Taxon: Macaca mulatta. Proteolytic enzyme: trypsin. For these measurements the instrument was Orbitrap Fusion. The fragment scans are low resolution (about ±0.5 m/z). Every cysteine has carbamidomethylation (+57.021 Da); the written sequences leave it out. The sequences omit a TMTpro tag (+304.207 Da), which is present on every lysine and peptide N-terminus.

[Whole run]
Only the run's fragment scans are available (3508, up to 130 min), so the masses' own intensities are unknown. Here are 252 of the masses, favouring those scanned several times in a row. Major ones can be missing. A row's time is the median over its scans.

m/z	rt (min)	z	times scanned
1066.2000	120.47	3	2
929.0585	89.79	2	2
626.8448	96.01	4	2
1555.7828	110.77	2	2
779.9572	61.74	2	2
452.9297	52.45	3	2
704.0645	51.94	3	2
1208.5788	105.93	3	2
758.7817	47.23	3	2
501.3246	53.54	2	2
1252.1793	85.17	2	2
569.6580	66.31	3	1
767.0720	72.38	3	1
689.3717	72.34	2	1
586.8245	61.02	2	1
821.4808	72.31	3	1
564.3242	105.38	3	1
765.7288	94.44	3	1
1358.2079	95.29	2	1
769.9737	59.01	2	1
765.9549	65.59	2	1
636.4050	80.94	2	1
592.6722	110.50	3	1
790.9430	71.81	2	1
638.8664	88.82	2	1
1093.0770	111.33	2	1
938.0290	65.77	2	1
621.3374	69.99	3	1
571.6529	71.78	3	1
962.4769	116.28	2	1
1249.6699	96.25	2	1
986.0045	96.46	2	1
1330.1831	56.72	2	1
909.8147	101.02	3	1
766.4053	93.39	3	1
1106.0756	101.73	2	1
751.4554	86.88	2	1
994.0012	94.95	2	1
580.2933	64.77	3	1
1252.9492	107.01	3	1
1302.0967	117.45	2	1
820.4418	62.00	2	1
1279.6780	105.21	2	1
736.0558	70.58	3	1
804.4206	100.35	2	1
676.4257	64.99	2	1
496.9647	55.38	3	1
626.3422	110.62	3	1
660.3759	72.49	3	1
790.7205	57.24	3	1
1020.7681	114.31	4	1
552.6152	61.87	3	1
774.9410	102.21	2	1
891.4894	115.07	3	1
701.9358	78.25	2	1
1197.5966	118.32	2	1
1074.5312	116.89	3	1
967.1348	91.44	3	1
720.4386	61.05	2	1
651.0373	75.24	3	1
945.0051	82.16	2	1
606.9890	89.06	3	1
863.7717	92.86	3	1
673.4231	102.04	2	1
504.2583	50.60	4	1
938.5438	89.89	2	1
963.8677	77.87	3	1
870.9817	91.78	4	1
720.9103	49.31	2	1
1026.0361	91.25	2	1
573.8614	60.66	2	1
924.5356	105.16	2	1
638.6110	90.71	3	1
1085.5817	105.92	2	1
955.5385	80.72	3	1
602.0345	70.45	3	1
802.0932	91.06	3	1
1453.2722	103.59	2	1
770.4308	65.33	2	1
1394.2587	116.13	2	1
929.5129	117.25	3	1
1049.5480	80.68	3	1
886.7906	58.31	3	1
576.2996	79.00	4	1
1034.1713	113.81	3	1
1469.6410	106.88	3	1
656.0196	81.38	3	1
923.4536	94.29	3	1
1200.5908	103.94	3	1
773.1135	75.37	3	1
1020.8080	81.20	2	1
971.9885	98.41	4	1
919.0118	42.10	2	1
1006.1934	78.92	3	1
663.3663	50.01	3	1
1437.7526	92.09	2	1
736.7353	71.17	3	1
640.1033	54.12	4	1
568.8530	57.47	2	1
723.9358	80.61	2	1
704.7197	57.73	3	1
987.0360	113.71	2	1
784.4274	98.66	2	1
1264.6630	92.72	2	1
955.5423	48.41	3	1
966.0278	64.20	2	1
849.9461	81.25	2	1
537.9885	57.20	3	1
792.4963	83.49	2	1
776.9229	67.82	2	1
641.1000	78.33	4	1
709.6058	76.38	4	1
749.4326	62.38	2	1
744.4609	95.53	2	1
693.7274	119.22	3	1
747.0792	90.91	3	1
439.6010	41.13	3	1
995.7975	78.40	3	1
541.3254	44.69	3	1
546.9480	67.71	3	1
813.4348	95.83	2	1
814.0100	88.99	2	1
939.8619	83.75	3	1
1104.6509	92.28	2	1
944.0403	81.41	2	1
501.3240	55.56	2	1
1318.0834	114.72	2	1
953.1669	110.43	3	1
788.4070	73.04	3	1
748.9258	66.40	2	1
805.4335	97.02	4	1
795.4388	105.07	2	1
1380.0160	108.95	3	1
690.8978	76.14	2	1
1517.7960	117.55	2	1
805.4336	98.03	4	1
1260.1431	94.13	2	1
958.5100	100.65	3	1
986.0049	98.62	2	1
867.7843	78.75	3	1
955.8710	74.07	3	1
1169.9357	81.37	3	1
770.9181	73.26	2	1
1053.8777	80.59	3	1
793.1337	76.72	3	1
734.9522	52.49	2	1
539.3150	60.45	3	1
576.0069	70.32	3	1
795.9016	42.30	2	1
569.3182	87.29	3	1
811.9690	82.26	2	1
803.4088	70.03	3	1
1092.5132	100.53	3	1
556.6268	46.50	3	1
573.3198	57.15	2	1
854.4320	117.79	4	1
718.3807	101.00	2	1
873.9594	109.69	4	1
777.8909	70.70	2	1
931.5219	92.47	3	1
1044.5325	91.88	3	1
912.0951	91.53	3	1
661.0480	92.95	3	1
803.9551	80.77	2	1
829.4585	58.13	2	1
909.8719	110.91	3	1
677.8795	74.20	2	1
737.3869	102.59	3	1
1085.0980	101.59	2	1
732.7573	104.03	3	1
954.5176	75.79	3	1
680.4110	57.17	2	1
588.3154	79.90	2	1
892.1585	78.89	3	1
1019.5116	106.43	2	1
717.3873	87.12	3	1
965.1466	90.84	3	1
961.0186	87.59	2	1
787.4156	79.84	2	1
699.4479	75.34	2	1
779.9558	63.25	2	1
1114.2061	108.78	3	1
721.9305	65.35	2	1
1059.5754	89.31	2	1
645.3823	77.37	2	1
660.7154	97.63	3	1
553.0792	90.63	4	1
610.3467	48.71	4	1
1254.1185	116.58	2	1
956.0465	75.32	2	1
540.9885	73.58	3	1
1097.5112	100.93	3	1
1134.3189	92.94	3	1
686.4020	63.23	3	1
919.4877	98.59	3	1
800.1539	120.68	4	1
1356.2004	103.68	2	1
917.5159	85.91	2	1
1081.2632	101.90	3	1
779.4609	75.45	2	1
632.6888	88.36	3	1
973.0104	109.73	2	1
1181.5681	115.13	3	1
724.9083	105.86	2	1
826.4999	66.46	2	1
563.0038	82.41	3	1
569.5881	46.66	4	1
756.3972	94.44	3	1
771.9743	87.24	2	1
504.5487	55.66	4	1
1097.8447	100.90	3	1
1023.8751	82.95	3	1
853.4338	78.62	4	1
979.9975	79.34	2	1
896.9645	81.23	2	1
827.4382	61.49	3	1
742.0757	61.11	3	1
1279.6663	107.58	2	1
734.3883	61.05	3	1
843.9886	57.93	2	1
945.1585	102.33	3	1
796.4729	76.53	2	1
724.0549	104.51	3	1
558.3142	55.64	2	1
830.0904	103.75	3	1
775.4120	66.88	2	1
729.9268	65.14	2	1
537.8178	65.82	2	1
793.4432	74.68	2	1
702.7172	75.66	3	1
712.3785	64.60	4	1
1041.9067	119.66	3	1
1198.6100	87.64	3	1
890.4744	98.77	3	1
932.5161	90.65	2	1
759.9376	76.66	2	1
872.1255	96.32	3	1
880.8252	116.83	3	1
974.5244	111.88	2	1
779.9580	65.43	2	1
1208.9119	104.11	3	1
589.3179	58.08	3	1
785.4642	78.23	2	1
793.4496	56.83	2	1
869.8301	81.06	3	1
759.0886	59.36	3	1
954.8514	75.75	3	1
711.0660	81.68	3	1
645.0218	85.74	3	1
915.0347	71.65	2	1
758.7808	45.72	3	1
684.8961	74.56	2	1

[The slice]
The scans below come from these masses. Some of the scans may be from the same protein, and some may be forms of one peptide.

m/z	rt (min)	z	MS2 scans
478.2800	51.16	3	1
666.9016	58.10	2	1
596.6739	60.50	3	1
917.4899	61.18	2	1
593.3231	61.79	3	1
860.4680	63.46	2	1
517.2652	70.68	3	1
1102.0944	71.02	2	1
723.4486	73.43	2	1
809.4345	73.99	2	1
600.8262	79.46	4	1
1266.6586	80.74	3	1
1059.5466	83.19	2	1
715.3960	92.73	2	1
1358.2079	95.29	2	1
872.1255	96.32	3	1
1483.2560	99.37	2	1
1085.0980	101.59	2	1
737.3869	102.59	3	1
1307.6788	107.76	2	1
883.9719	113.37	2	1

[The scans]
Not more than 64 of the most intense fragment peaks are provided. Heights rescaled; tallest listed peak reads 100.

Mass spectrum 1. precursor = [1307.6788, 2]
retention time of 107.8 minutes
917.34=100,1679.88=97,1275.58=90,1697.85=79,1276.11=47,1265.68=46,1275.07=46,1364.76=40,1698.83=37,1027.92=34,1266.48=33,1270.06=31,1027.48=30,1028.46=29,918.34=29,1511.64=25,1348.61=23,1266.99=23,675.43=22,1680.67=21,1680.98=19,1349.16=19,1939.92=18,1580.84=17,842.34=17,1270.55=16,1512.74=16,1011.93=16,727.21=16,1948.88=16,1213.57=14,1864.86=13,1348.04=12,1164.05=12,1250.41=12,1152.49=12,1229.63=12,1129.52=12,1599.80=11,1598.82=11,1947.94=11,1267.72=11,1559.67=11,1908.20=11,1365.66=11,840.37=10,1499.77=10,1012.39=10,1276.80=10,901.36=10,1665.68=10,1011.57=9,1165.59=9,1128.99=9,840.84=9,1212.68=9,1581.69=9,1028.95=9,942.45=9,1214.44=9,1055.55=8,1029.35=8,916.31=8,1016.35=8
ID: SLGLPENHIVFSVPIDQCIDG - 99%
Source protein: Lipocalin 2 (LCN2, H9H4D4)
Assignments: 675.43 is b_4 | 901.36 is b_6 | 917.34 is y_8 | 918.34 is y_8 M+1 | 1016.35 is y_9 | 1055.55 is y_19++ | 1152.49 is b_8 | 1212.68 is b_19++ | 1250.41 is y_11 | 1265.68 is b_9 | 1270.06 is b_20++ | 1364.76 is b_10 | 1365.66 is b_10 M+1 | 1580.84 is b_12-H2O | 1598.82 is b_12 | 1679.88 is b_13-H2O | 1697.85 is b_13 | 1698.83 is b_13 M+1 | 1939.92 is y_17

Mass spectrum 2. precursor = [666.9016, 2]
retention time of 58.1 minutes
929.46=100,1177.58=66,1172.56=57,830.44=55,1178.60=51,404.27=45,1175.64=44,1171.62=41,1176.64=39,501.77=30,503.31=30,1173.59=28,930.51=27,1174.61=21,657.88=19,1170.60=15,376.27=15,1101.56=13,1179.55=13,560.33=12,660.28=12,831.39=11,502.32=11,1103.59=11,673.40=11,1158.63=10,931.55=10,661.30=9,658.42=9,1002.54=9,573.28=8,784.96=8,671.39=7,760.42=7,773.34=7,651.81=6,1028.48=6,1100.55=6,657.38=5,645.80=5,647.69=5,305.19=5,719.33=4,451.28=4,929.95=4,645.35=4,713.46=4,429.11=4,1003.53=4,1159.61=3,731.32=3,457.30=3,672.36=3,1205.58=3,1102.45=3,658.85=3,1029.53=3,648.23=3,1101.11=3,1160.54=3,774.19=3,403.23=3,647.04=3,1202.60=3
ID: VVGLSGNAVGR - 99%
Source protein: Lipocalin 2 (LCN2, H9H4D4)
Assignments: 376.27 is a_1 | 404.27 is b_1 | 503.31 is b_2 | 560.33 is b_3 | 573.28 is y_6 | 645.35 is a_4 | 657.88 is precursor-H2O++ | 660.28 is y_7 | 673.40 is b_4 | 760.42 is b_5 | 773.34 is y_8 | 774.19 is y_8 M+1 | 830.44 is y_9 | 831.39 is y_9 M+1 | 929.46 is y_10 | 931.55 is b_7 | 1002.54 is b_8 | 1003.53 is b_8 M+1 | 1101.56 is b_9 | 1102.45 is b_9 M+1 | 1158.63 is b_10 | 1159.61 is b_10 M+1

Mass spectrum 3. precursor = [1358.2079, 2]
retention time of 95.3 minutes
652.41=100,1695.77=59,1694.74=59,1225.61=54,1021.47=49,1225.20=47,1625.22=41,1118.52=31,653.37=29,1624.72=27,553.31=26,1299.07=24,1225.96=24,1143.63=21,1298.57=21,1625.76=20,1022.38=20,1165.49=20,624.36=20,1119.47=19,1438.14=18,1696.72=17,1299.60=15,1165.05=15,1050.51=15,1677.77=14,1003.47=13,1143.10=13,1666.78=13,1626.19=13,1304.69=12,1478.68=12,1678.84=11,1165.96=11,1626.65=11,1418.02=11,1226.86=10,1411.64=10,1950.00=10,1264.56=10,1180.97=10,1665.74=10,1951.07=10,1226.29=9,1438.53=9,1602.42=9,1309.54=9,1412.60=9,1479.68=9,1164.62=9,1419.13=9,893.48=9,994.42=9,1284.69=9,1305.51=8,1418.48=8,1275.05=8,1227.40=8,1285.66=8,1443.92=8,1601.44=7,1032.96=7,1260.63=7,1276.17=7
ID: TFVPGSQPGEFTLGNIQNHPGLT - 99%
Source protein: Lipocalin 2 (LCN2, H9H4D4)
Assignments: 553.31 is b_2 | 624.36 is a_3 | 652.41 is b_3 | 653.37 is b_3 M+1 | 893.48 is b_6 | 1003.47 is b_7-H2O | 1021.47 is b_7 | 1022.38 is b_7 M+1 | 1032.96 is y_20++ | 1050.51 is y_10 | 1118.52 is b_8 | 1119.47 is b_8 M+1 | 1165.05 is b_19++ | 1264.56 is y_12 | 1304.69 is b_10 | 1305.51 is b_10 M+1 | 1411.64 is y_13 | 1412.60 is y_13 M+1 | 1665.74 is b_13 | 1677.77 is y_16-NH3 | 1678.84 is y_16-NH3 M+1 | 1694.74 is y_16 | 1695.77 is y_16 M+1 | 1950.00 is b_16 | 1951.07 is b_16 M+1

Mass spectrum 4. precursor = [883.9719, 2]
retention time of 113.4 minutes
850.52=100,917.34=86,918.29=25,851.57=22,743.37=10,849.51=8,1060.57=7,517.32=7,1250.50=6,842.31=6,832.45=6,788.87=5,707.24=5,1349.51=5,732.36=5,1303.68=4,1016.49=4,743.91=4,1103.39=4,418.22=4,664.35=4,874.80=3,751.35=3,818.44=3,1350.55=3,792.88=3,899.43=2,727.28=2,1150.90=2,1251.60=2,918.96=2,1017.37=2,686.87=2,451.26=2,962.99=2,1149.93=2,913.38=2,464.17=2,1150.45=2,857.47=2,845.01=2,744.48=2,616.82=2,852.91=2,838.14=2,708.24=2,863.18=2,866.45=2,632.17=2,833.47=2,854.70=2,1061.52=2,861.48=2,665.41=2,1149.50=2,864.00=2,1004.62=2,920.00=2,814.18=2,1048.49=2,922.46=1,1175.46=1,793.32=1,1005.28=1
Against scan 1, this peptide measures about 847.41 Da lighter. The peaks in common include scan 1's y_8, y_9 and y_11. Moved by the same mass: scan 1's b_9 to 418.22 (b_1 here), b_10 to 517.32 (b_2 here), b_12 to 751.35 (b_4 here), b_13 to 850.52 (b_5 here).
ID: IVFSVPIDQCIDG - 99%
Source protein: Lipocalin 2 (LCN2, H9H4D4)
Assignments: 418.22 is b_1 | 517.32 is b_2 | 664.35 is b_3 | 665.41 is b_3 M+1 | 707.24 is y_6 | 708.24 is y_6 M+1 | 751.35 is b_4 | 832.45 is b_5-H2O | 833.47 is b_5-H2O M+1 | 850.52 is b_5 | 851.57 is b_5 M+1 | 899.43 is y_8-H2O | 917.34 is y_8 | 918.29 is y_8 M+1 | 1016.49 is y_9 | 1017.37 is y_9 M+1 | 1060.57 is b_7 | 1061.52 is b_7 M+1 | 1103.39 is y_10 | 1250.50 is y_11 | 1251.60 is y_11 M+1 | 1303.68 is b_9 | 1349.51 is y_12 | 1350.55 is y_12 M+1

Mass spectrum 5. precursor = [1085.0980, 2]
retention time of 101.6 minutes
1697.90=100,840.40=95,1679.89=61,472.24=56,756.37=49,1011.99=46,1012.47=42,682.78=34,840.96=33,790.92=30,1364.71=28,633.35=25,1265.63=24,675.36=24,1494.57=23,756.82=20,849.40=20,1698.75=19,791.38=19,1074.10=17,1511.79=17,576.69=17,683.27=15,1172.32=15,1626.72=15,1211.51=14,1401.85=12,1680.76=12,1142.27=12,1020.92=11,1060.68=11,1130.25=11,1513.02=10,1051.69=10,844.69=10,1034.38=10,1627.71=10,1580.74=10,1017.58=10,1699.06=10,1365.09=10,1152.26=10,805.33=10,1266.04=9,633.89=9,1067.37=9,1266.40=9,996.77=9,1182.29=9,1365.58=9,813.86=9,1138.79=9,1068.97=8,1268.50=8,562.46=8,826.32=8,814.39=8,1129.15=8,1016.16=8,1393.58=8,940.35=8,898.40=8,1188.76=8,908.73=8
Compared with scan 1, the neutral mass is about 445.16 Da lighter. Shared peaks include scan 1's b_4, b_9, b_10 and b_13. Moved by the same mass: that scan's y_8 to 472.24 (y_4 here), y_11 to 805.33 (y_7 here), y_17 to 1494.57 (y_13 here).
ID: SLGLPENHIVFSVPIDQ - 99%
Source protein: Lipocalin 2 (LCN2, H9H4D4)
Assignments: 472.24 is y_4 | 633.35 is b_9++ | 675.36 is b_4 | 682.78 is b_10++ | 756.37 is b_11++ | 805.33 is y_7 | 849.40 is b_13++ | 898.40 is b_14++ | 1011.99 is b_16++ | 1017.58 is y_9 | 1265.63 is b_9 | 1268.50 is y_11 | 1364.71 is b_10 | 1494.57 is y_13 | 1511.79 is b_11 | 1580.74 is b_12-H2O | 1679.89 is b_13-H2O | 1680.76 is b_13-H2O M+1 | 1697.90 is b_13 | 1698.75 is b_13 M+1

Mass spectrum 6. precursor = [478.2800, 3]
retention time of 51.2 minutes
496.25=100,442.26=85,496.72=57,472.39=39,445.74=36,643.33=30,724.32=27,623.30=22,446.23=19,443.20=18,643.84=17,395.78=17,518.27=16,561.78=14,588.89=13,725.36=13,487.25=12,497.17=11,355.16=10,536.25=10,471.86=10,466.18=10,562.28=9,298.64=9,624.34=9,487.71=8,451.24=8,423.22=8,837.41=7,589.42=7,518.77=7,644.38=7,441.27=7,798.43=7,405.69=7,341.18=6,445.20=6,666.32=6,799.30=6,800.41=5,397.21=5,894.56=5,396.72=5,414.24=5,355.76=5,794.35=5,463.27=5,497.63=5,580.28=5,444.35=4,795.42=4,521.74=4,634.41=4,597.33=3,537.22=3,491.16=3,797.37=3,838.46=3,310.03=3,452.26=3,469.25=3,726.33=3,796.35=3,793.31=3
ID: HPGLTSYVVR - 99%
Source protein: Lipocalin 2 (LCN2, H9H4D4)
Assignments: 298.64 is b_3++ | 355.16 is y_3-H2O or b_4++ | 405.69 is b_5++ | 414.24 is a_1 | 442.26 is b_1 | 443.20 is b_1 M+1 | 472.39 is precursor-H2O+++ | 487.25 is y_9-H2O++ | 496.25 is y_9++ | 518.27 is y_4-H2O | 536.25 is y_4 | 537.22 is y_4 M+1 | 580.28 is b_8++ | 623.30 is y_5 | 624.34 is y_5 M+1 | 724.32 is y_6 | 725.36 is y_6 M+1 | 837.41 is y_7 | 838.46 is y_7 M+1 | 894.56 is y_8

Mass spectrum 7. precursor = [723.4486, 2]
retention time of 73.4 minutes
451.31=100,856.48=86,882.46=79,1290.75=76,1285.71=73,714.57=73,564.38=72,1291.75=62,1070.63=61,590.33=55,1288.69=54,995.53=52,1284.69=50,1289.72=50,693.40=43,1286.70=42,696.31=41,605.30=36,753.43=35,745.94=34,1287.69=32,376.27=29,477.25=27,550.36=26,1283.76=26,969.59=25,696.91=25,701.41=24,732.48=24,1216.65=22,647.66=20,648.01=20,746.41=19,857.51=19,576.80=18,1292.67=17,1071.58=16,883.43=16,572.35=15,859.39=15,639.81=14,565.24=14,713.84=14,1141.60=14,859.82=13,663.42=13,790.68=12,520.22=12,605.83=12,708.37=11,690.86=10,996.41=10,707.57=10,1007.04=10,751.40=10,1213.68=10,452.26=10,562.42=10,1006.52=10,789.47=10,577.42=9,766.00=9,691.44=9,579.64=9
ID: ATIYELK - 99%
Source protein: Lipocalin 2 (LCN2, H9H4D4)
Assignments: 376.27 is b_1 | 451.31 is y_1 | 452.26 is y_1 M+1 | 477.25 is b_2 | 562.42 is a_3 | 564.38 is y_2 | 565.24 is y_2 M+1 | 572.35 is b_3-H2O | 590.33 is b_3 | 693.40 is y_3 | 714.57 is precursor-H2O++ | 753.43 is b_4 | 856.48 is y_4 | 857.51 is y_4 M+1 | 882.46 is b_5 | 883.43 is b_5 M+1 | 969.59 is y_5 | 995.53 is b_6 | 996.41 is b_6 M+1 | 1070.63 is y_6 | 1071.58 is y_6 M+1

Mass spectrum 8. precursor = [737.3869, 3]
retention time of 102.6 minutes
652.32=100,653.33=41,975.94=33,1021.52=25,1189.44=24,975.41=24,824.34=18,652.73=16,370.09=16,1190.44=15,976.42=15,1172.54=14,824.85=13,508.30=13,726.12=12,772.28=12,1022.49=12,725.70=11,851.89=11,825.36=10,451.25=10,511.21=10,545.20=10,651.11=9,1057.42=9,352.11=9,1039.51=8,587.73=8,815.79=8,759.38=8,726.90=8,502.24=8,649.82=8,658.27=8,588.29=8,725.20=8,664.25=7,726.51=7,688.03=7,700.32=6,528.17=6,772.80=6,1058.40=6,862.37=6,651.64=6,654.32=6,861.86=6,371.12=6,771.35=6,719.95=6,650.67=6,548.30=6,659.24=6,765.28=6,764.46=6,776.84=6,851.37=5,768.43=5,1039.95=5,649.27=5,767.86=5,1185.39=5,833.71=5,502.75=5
Compared with scan 3, the neutral mass is about 505.26 Da lighter. The peaks in common include that scan's b_3 and b_7. Moved by the same mass: scan 3's y_10 to 545.20 (y_5 here), y_12 to 759.38 (y_7 here), y_16 to 1189.44 (y_11 here).
ID: TFVPGSQPGEFTLGNIQN - 90%
Source protein: Lipocalin 2 (LCN2, H9H4D4)
Assignments: 511.21 is b_7++ | 528.17 is y_5-NH3 | 545.20 is y_5 | 588.29 is b_9++ | 652.32 is b_3 | 652.73 is b_10++ | 658.27 is y_6 | 759.38 is y_7 | 767.86 is b_12-H2O++ | 776.84 is b_12++ | 824.34 is b_13-H2O++ | 861.86 is b_14++ | 975.94 is b_16++ | 1021.52 is b_7 | 1022.49 is b_7 M+1 | 1039.51 is b_17++ | 1172.54 is y_11-NH3 | 1189.44 is y_11 | 1190.44 is y_11 M+1

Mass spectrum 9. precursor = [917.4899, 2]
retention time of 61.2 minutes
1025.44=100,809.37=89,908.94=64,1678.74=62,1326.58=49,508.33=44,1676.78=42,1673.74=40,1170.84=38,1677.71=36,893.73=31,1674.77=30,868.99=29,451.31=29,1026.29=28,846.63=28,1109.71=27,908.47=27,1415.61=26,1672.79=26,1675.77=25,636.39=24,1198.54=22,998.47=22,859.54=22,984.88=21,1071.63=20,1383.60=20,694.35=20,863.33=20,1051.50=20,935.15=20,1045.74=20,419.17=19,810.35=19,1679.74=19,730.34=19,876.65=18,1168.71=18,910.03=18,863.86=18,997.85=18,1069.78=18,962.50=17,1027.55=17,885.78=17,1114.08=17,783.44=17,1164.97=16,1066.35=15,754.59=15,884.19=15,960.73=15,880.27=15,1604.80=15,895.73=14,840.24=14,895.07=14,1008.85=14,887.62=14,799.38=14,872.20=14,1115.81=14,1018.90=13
ID: NFQDNQFQGK - 99%
Source protein: Lipocalin 2 (LCN2, H9H4D4)
Assignments: 419.17 is b_1 | 451.31 is y_1 | 508.33 is y_2 | 636.39 is y_3 | 694.35 is b_3 | 783.44 is y_4 | 809.37 is b_4 | 810.35 is b_4 M+1 | 908.47 is precursor-H2O++ | 1025.44 is y_6 | 1026.29 is y_6 M+1 | 1051.50 is b_6 | 1198.54 is b_7 | 1326.58 is b_8 | 1383.60 is b_9 | 1415.61 is y_9

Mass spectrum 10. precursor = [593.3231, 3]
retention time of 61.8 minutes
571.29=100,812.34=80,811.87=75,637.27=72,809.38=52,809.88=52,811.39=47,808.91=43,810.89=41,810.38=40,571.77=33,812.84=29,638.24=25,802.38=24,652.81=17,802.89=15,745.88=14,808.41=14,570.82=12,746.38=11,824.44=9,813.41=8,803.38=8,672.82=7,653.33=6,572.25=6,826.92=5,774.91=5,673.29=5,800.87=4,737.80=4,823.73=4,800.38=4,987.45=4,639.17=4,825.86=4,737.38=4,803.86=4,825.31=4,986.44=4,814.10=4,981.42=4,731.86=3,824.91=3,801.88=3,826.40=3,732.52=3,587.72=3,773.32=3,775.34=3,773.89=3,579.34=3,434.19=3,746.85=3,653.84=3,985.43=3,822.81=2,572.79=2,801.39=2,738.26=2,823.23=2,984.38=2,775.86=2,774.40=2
ID: EKCDYWIR - 95%
Source protein: Lipocalin 2 (LCN2, H9H4D4)
Assignments: 434.19 is b_1 | 571.29 is b_4++ | 637.27 is y_4 | 638.24 is y_4 M+1 | 652.81 is b_5++ | 745.88 is b_6++ | 802.38 is b_7++

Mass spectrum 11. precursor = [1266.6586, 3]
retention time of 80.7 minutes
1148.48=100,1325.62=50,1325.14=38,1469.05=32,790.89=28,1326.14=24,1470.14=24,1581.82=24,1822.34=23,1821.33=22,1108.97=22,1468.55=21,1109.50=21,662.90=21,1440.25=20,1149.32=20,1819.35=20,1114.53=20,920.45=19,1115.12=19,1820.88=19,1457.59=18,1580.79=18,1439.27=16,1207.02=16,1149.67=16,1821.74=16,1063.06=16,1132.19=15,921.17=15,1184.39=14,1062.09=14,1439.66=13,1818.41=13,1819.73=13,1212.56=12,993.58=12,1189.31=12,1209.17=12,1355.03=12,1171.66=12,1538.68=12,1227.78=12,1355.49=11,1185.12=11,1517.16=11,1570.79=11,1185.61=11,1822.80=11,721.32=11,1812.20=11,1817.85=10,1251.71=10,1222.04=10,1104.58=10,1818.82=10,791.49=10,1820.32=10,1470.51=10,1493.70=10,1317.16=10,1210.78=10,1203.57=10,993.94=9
ID: RPSCDIDKPPPNIELTGNGYNELTGQFR via the M+1 peak - 60%; alternatively RPSCDIDKPPPNIELTGN[+0.9840]GYNELTGQFR - 25%
Source protein: Complement component C7 (C7, A0A1D5Q0A8), if the peptide is right
Assignments for the first candidate: 721.32 is y_6 | 790.89 is b_8++ | 920.45 is b_5 | 993.58 is b_12++ | 1108.97 is y_20++ | 1114.53 is b_14++ | 1148.48 is b_7 | 1149.32 is b_7 M+1 | 1184.39 is y_10 | 1222.04 is b_16++ | 1325.62 is y_21++ | 1355.49 is y_12 | 1439.27 is y_23++ | 1538.68 is b_22++ | 1580.79 is b_8 | 1812.20 is b_27++

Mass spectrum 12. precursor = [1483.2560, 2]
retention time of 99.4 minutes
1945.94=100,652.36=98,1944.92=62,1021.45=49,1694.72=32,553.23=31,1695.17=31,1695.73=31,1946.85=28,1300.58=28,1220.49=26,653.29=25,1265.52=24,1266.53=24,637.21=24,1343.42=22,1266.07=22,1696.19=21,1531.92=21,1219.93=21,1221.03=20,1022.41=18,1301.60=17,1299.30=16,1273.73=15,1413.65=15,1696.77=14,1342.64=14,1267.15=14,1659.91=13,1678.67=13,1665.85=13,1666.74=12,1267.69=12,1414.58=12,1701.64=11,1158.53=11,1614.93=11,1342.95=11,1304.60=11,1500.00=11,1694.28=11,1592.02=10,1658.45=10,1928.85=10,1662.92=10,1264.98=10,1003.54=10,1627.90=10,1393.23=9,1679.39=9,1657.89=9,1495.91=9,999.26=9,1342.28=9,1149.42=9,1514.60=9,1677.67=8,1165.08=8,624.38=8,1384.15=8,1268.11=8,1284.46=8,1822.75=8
Compared with scan 3, this peptide measures about 250.10 Da heavier. The peaks in common include scan 3's b_2, b_3, b_7, b_10, b_13 and b_19++. Moved by the same mass: that scan's y_10 to 1300.58 (y_12 here), y_12 to 1514.60 (y_14 here), y_16 to 1944.92 (y_18 here).
ID: TFVPGSQPGEFTLGNIQNHPGLTSY - 90%
Source protein: Lipocalin 2 (LCN2, H9H4D4)
Assignments: 553.23 is b_2 | 624.38 is a_3 | 637.21 is y_6 | 652.36 is b_3 | 653.29 is b_3 M+1 | 1003.54 is b_7-H2O | 1021.45 is b_7 | 1022.41 is b_7 M+1 | 1158.53 is b_9-NH3 | 1165.08 is b_19++ | 1300.58 is y_12 | 1301.60 is y_12 M+1 | 1304.60 is b_10 | 1413.65 is y_13 | 1414.58 is y_13 M+1 | 1514.60 is y_14 | 1665.85 is b_13 | 1666.74 is b_13 M+1 | 1944.92 is y_18

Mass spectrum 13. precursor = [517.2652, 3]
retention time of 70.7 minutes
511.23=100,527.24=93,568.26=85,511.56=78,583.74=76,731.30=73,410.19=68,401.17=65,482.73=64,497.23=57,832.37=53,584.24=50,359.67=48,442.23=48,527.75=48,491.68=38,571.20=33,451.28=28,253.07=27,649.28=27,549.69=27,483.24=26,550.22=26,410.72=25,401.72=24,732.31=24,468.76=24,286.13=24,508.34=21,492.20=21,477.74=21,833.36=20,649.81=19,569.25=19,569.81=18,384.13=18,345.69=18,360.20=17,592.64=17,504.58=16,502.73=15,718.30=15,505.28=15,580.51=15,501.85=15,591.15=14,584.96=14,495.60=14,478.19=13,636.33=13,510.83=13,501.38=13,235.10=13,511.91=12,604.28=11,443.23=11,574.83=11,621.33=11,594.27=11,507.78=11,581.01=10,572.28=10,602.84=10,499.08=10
ID: HEFTYALMPH - 99%
Source protein: Alpha-mannosidase 2C1 (MAN2C1, I0FGW0)
Assignments: 235.10 is y_2-H2O | 253.07 is y_2 | 286.13 is b_2++ | 359.67 is b_3++ | 384.13 is y_3 | 410.19 is b_4++ | 442.23 is b_1 | 443.23 is b_1 M+1 | 482.73 is b_5-H2O++ | 491.68 is b_5++ | 497.23 is y_4 | 511.23 is precursor-H2O+++ | 527.24 is b_6++ | 568.26 is y_5 | 569.25 is y_5 M+1 | 571.20 is b_2 | 572.28 is b_2 M+1 | 583.74 is b_7++ | 649.28 is b_8++ | 718.30 is b_3 | 731.30 is y_6 | 732.31 is y_6 M+1 | 832.37 is y_7 | 833.36 is y_7 M+1

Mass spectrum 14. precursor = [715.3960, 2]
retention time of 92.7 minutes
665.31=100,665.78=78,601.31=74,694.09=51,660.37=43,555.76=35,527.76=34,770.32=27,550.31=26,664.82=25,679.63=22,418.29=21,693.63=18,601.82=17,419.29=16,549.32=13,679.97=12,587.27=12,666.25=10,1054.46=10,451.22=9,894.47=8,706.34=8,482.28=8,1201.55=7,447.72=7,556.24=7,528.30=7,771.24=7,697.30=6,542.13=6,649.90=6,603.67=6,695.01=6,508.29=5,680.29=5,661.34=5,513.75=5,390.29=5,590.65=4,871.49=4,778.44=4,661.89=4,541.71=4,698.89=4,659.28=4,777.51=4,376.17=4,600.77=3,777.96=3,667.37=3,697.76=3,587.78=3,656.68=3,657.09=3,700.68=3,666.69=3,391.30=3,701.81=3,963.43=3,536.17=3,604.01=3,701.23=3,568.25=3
ID: LLEPHCFPL - 98%
Source protein: Complement component C7 (C7, A0A1D5Q0A8)
Assignments: 376.17 is y_3 | 390.29 is a_1 | 418.29 is b_1 | 527.76 is b_6++ | 536.17 is y_4 | 601.31 is b_7++ | 660.37 is b_3 | 661.34 is b_3 M+1 | 706.34 is precursor-H2O++ | 770.32 is y_6 | 771.24 is y_6 M+1 | 894.47 is b_5 | 1054.46 is b_6 | 1201.55 is b_7

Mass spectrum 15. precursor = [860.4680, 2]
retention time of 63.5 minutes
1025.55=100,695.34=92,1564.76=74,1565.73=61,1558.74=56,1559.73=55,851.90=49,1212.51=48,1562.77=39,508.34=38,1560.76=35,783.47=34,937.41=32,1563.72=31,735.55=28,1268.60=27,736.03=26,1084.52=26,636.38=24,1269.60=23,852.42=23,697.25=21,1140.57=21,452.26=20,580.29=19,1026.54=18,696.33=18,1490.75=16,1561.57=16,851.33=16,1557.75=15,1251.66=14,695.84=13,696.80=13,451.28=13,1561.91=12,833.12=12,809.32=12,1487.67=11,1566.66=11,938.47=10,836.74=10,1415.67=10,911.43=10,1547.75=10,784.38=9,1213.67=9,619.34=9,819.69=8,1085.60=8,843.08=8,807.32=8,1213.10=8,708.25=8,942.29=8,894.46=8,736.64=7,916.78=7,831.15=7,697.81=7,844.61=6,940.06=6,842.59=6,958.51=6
Relative to scan 9, the neutral mass is about 114.04 Da lighter. The peaks in common include scan 9's y_1, y_2, y_3, y_4 and y_6. Shifted by that mass: scan 9's b_3 to 580.29 (b_2 here), b_4 to 695.34 (b_3 here), b_6 to 937.41 (b_5 here), b_7 to 1084.52 (b_6 here), b_8 to 1212.51 (b_7 here).
ID: FQDNQFQGK - 99%
Source protein: Lipocalin 2 (LCN2, H9H4D4)
Assignments: 451.28 is y_1 | 452.26 is b_1 | 508.34 is y_2 | 580.29 is b_2 | 619.34 is y_3-NH3 | 636.38 is y_3 | 695.34 is b_3 | 783.47 is y_4 | 784.38 is y_4 M+1 | 809.32 is b_4 | 851.90 is precursor-H2O++ | 894.46 is y_5-NH3 | 911.43 is y_5 | 937.41 is b_5 | 938.47 is b_5 M+1 | 1025.55 is y_6 | 1026.54 is y_6 M+1 | 1084.52 is b_6 | 1085.60 is b_6 M+1 | 1140.57 is y_7 | 1212.51 is b_7 | 1251.66 is b_8-H2O or y_8-NH3 | 1268.60 is y_8 | 1269.60 is b_8

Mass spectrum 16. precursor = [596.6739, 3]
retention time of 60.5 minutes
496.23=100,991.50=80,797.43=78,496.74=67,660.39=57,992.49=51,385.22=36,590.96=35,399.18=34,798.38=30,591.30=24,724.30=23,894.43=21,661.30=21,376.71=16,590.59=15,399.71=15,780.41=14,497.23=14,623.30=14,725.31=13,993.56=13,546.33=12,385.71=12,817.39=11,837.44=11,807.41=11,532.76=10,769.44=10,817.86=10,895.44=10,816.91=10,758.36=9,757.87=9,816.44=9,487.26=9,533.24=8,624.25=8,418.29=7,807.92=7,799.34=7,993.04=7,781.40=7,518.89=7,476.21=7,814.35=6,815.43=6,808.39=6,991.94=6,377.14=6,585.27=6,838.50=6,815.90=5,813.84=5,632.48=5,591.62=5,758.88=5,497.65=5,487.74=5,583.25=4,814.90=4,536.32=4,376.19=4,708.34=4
Against scan 6, the neutral mass is about 355.18 Da heavier. Shared peaks include scan 6's y_4, y_5, y_6, y_7 and y_9++. Moved by the same mass, divided by the ion's charge: scan 6's b_1 to 797.43 (b_4 here), b_3++ to 476.21 (b_6++ here), b_5++ to 583.25 (b_8++ here), b_8++ to 758.36 (b_11++ here).
ID: IQNHPGLTSYVVR - 99%
Source protein: Lipocalin 2 (LCN2, H9H4D4)
Assignments: 399.18 is b_4++ | 418.29 is b_1 | 476.21 is b_6++ | 487.26 is y_9-H2O++ | 496.23 is y_9++ | 532.76 is b_7++ | 536.32 is y_4 | 546.33 is b_2 | 583.25 is b_8++ | 590.96 is precursor-H2O+++ | 623.30 is y_5 | 660.39 is b_3 | 661.30 is b_3 M+1 | 708.34 is b_10++ | 724.30 is y_6 | 725.31 is y_6 M+1 | 758.36 is b_11++ | 769.44 is a_4 | 780.41 is b_4-NH3 | 781.40 is b_4-NH3 M+1 | 797.43 is b_4 | 798.38 is b_4 M+1 | 807.41 is b_12++ | 837.44 is y_7 | 838.50 is y_7 M+1 | 894.43 is y_8 or b_5 | 991.50 is y_9

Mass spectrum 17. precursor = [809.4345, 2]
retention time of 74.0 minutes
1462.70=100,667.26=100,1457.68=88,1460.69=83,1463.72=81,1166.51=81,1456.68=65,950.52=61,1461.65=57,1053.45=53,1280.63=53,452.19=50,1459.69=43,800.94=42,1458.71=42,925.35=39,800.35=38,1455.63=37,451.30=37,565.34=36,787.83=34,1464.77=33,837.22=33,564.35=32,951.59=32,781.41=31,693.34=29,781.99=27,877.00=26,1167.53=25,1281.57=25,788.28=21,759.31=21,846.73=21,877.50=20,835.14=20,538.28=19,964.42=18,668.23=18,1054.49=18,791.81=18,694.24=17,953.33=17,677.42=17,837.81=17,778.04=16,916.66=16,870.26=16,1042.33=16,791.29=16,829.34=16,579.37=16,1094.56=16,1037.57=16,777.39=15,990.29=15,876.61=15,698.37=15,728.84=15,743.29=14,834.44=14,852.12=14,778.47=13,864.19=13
ID: FLQSGSLGGEYR - 99%
Source protein: Complement component C7 (C7, A0A1D5Q0A8)
Assignments: 452.19 is b_1 | 565.34 is b_2 | 693.34 is b_3 | 781.41 is y_7 | 800.35 is precursor-H2O++ | 925.35 is y_9 | 1037.57 is b_7 | 1053.45 is y_10 | 1054.49 is y_10 M+1 | 1094.56 is b_8 | 1166.51 is y_11 | 1167.53 is y_11 M+1 | 1280.63 is b_10 | 1281.57 is b_10 M+1

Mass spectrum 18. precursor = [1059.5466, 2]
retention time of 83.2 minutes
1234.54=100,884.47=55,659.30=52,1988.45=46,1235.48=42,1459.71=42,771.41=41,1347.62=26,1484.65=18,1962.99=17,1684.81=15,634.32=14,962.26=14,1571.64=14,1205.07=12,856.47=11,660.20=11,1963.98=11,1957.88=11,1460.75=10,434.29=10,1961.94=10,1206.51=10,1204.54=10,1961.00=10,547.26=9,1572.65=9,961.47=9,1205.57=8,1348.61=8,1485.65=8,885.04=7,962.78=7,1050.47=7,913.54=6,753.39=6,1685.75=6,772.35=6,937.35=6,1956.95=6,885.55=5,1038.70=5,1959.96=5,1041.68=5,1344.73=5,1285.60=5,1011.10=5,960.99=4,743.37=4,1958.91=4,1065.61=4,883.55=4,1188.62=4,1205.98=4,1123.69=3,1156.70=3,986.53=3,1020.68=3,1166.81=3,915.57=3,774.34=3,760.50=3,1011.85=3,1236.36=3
ID: ELSHLPSLYDYSAYR - 99%
Source protein: Complement component C7 (C7, A0A1D5Q0A8)
Assignments: 434.29 is b_1 | 547.26 is b_2 | 634.32 is b_3 | 659.30 is y_5 | 660.20 is y_5 M+1 | 743.37 is a_4 | 753.39 is b_4-H2O | 771.41 is b_4 | 772.35 is b_4 M+1 | 774.34 is y_6 | 856.47 is a_5 | 884.47 is b_5 | 937.35 is y_7 | 1234.54 is y_10 | 1235.48 is y_10 M+1 | 1344.73 is b_9 | 1347.62 is y_11 | 1348.61 is y_11 M+1 | 1459.71 is b_10 | 1460.75 is b_10 M+1 | 1484.65 is y_12 | 1485.65 is y_12 M+1 | 1571.64 is y_13 | 1572.65 is y_13 M+1 | 1684.81 is y_14 | 1685.75 is y_14 M+1

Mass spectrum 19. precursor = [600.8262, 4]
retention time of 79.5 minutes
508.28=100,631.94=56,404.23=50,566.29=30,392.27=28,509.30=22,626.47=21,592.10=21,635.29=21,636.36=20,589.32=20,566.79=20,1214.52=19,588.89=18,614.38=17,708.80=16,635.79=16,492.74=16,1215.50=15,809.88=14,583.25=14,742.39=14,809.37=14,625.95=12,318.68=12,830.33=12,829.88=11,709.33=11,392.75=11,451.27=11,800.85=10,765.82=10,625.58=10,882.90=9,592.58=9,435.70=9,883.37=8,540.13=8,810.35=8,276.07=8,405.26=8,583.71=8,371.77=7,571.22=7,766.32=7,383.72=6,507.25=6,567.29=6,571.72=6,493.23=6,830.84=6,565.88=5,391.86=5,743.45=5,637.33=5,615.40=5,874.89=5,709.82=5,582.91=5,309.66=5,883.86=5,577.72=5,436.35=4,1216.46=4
Relative to scan 9, the neutral mass is about 566.31 Da heavier. The peaks in common include that scan's y_1, y_2 and y_3.
ID: VPLQQNFQDN[+0.9840]QFQGK - 65%; alternatively VPLQQNFQDNQ[+0.9840]FQGK - 15%; alternatively VPLQQNFQ[+0.9840]DNQFQGK - 5%
Source protein: Lipocalin 2 (LCN2, H9H4D4)
Assignments for the first candidate: 318.68 is y_3++ | 392.27 is y_4++ | 404.23 is b_1 | 405.26 is b_1 M+1 | 451.27 is y_1 | 508.28 is y_2 | 509.30 is y_2 M+1 | 566.29 is b_7++ | 571.22 is y_7++ | 614.38 is b_3 | 615.40 is b_3 M+1 | 626.47 is y_8-H2O++ | 635.29 is y_8++ | 636.36 is y_3 | 637.33 is y_3 M+1 | 708.80 is y_9++ | 742.39 is b_4 | 743.45 is b_4 M+1 | 765.82 is y_10++ | 809.88 is b_11++ | 830.33 is y_11++ | 882.90 is b_12++

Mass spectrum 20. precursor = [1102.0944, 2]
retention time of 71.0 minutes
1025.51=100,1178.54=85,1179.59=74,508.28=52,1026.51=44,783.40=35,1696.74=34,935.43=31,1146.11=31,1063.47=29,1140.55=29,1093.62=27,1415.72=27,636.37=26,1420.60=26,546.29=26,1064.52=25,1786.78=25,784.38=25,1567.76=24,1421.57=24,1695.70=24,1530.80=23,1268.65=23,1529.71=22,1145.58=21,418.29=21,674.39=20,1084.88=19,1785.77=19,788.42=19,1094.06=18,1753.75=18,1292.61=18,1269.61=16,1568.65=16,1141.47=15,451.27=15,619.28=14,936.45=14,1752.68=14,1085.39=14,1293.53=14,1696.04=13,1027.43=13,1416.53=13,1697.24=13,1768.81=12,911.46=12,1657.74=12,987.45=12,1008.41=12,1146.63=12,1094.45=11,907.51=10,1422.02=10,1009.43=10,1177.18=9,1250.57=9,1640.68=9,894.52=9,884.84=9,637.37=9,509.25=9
Against scan 9, this peptide measures about 369.21 Da heavier. Recurring here: that scan's y_1, y_2, y_3, y_4, y_6 and y_9. Shifted by that mass: scan 9's b_1 to 788.42 (b_4 here), b_3 to 1063.47 (b_6 here), b_4 to 1178.54 (b_7 here), b_6 to 1420.60 (b_9 here), b_7 to 1567.76 (b_10 here).
ID: LQQNFQDNQFQGK - 99%
Source protein: Lipocalin 2 (LCN2, H9H4D4)
Assignments: 418.29 is b_1 | 451.27 is y_1 | 508.28 is y_2 | 509.25 is y_2 M+1 | 546.29 is b_2 | 619.28 is y_3-NH3 | 636.37 is y_3 | 637.37 is y_3 M+1 | 674.39 is b_3 | 783.40 is y_4 | 788.42 is b_4 | 894.52 is y_5-NH3 | 907.51 is a_5 | 911.46 is y_5 | 935.43 is b_5 | 936.45 is b_5 M+1 | 1025.51 is y_6 | 1026.51 is y_6 M+1 | 1063.47 is b_6 | 1140.55 is y_7 | 1141.47 is y_7 M+1 | 1178.54 is b_7 | 1179.59 is b_7 M+1 | 1250.57 is y_8-H2O | 1268.65 is y_8 | 1269.61 is y_8 M+1 | 1292.61 is b_8 | 1293.53 is b_8 M+1 | 1415.72 is y_9 | 1416.53 is y_9 M+1 | 1420.60 is b_9 | 1421.57 is b_9 M+1 | 1529.71 is y_10 | 1530.80 is y_10 M+1 | 1567.76 is b_10 | 1568.65 is b_10 M+1 | 1657.74 is y_11 | 1695.70 is b_11 | 1752.68 is b_12 | 1753.75 is b_12 M+1 | 1768.81 is y_12-NH3 | 1785.77 is y_12 | 1786.78 is y_12 M+1

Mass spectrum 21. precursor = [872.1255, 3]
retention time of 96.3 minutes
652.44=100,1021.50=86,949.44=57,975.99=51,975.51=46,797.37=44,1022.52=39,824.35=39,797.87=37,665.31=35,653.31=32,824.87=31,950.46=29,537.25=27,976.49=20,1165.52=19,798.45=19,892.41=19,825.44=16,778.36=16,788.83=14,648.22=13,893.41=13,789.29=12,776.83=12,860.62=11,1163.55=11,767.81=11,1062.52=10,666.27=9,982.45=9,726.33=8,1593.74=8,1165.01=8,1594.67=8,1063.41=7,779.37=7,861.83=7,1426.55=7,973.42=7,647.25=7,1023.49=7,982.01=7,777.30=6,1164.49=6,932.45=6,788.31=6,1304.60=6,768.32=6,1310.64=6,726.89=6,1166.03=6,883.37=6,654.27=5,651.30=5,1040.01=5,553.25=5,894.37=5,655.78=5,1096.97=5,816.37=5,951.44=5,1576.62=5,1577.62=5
Compared with scan 3, this peptide measures about 101.05 Da lighter. Recurring here: that scan's b_2, b_3, b_7, b_10 and b_19++. Moved by the same mass, divided by the ion's charge: scan 3's y_10 to 949.44 (y_9 here), y_12 to 1163.55 (y_11 here), y_13 to 1310.64 (y_12 here), y_16 to 1593.74 (y_15 here), y_20++ to 982.45 (y_19++ here).
ID: TFVPGSQPGEFTLGNIQNHPGL - 99%
Source protein: Lipocalin 2 (LCN2, H9H4D4)
Assignments: 537.25 is y_5 | 553.25 is b_2 | 648.22 is y_6-NH3 | 652.44 is b_3 | 653.31 is b_3 M+1 | 655.78 is y_12++ | 665.31 is y_6 | 666.27 is y_6 M+1 | 726.33 is b_11++ | 767.81 is b_12-H2O++ | 776.83 is b_12++ | 778.36 is y_7 | 779.37 is y_7 M+1 | 788.83 is y_15-NH3++ or y_15-H2O++ | 797.37 is y_15++ | 824.35 is b_13-H2O++ | 892.41 is y_8 | 932.45 is y_9-NH3 | 949.44 is y_9 | 950.46 is y_9 M+1 | 975.99 is b_16++ | 982.45 is y_19++ | 1021.50 is b_7 | 1022.52 is b_7 M+1 | 1062.52 is y_10 | 1063.41 is y_10 M+1 | 1163.55 is y_11 | 1164.49 is y_11 M+1 | 1165.52 is b_19++ | 1304.60 is b_10 | 1310.64 is y_12 | 1593.74 is y_15 | 1594.67 is y_15 M+1

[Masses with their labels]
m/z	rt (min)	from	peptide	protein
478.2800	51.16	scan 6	HPGLTSYVVR	LCN2
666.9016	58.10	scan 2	VVGLSGNAVGR	LCN2
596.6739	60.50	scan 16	IQNHPGLTSYVVR	LCN2
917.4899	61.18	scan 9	NFQDNQFQGK	LCN2
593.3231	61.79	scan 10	EKCDYWIR	LCN2
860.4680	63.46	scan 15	FQDNQFQGK	LCN2
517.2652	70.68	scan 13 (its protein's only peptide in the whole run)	HEFTYALMPH	MAN2C1 (rests on one peptide)
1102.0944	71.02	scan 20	LQQNFQDNQFQGK	LCN2
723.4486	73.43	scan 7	ATIYELK	LCN2
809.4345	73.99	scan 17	FLQSGSLGGEYR	Complement component C7 (A0A1D5Q0A8)
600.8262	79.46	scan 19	VPLQQNFQDN[+0.9840]QFQGK (uncertain)	LCN2
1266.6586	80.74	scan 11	RPSCDIDKPPPNIELTGNGYNELTGQFR via the M+1 peak (uncertain)	Complement component C7 (A0A1D5Q0A8), if the peptide is right
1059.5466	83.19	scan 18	ELSHLPSLYDYSAYR	Complement component C7 (A0A1D5Q0A8)
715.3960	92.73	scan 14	LLEPHCFPL	Complement component C7 (A0A1D5Q0A8)
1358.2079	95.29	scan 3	TFVPGSQPGEFTLGNIQNHPGLT	LCN2
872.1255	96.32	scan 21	TFVPGSQPGEFTLGNIQNHPGL	LCN2
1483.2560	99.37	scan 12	TFVPGSQPGEFTLGNIQNHPGLTSY	LCN2
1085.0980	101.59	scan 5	SLGLPENHIVFSVPIDQ	LCN2
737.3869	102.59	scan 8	TFVPGSQPGEFTLGNIQN	LCN2
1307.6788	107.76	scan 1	SLGLPENHIVFSVPIDQCIDG	LCN2
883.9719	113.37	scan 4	IVFSVPIDQCIDG	LCN2

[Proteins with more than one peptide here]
- Scans 1, 2, 3, 4, 5, 6, 7, 8, 9, 10, 12, 15, 16, 19, 20 and 21: 16 peptides of Lipocalin 2 (LCN2, H9H4D4). These scans cover residues 75-89, 92-102, 112-118, 133-168 and 217-237 of its 237 residues.
- Scans 14, 17 and 18: 3 peptides of Complement component C7 (C7, A0A1D5Q0A8). These scans cover residues 291-305, 315-326 and 567-575 of its 855 residues. Scan 11 may belong here too.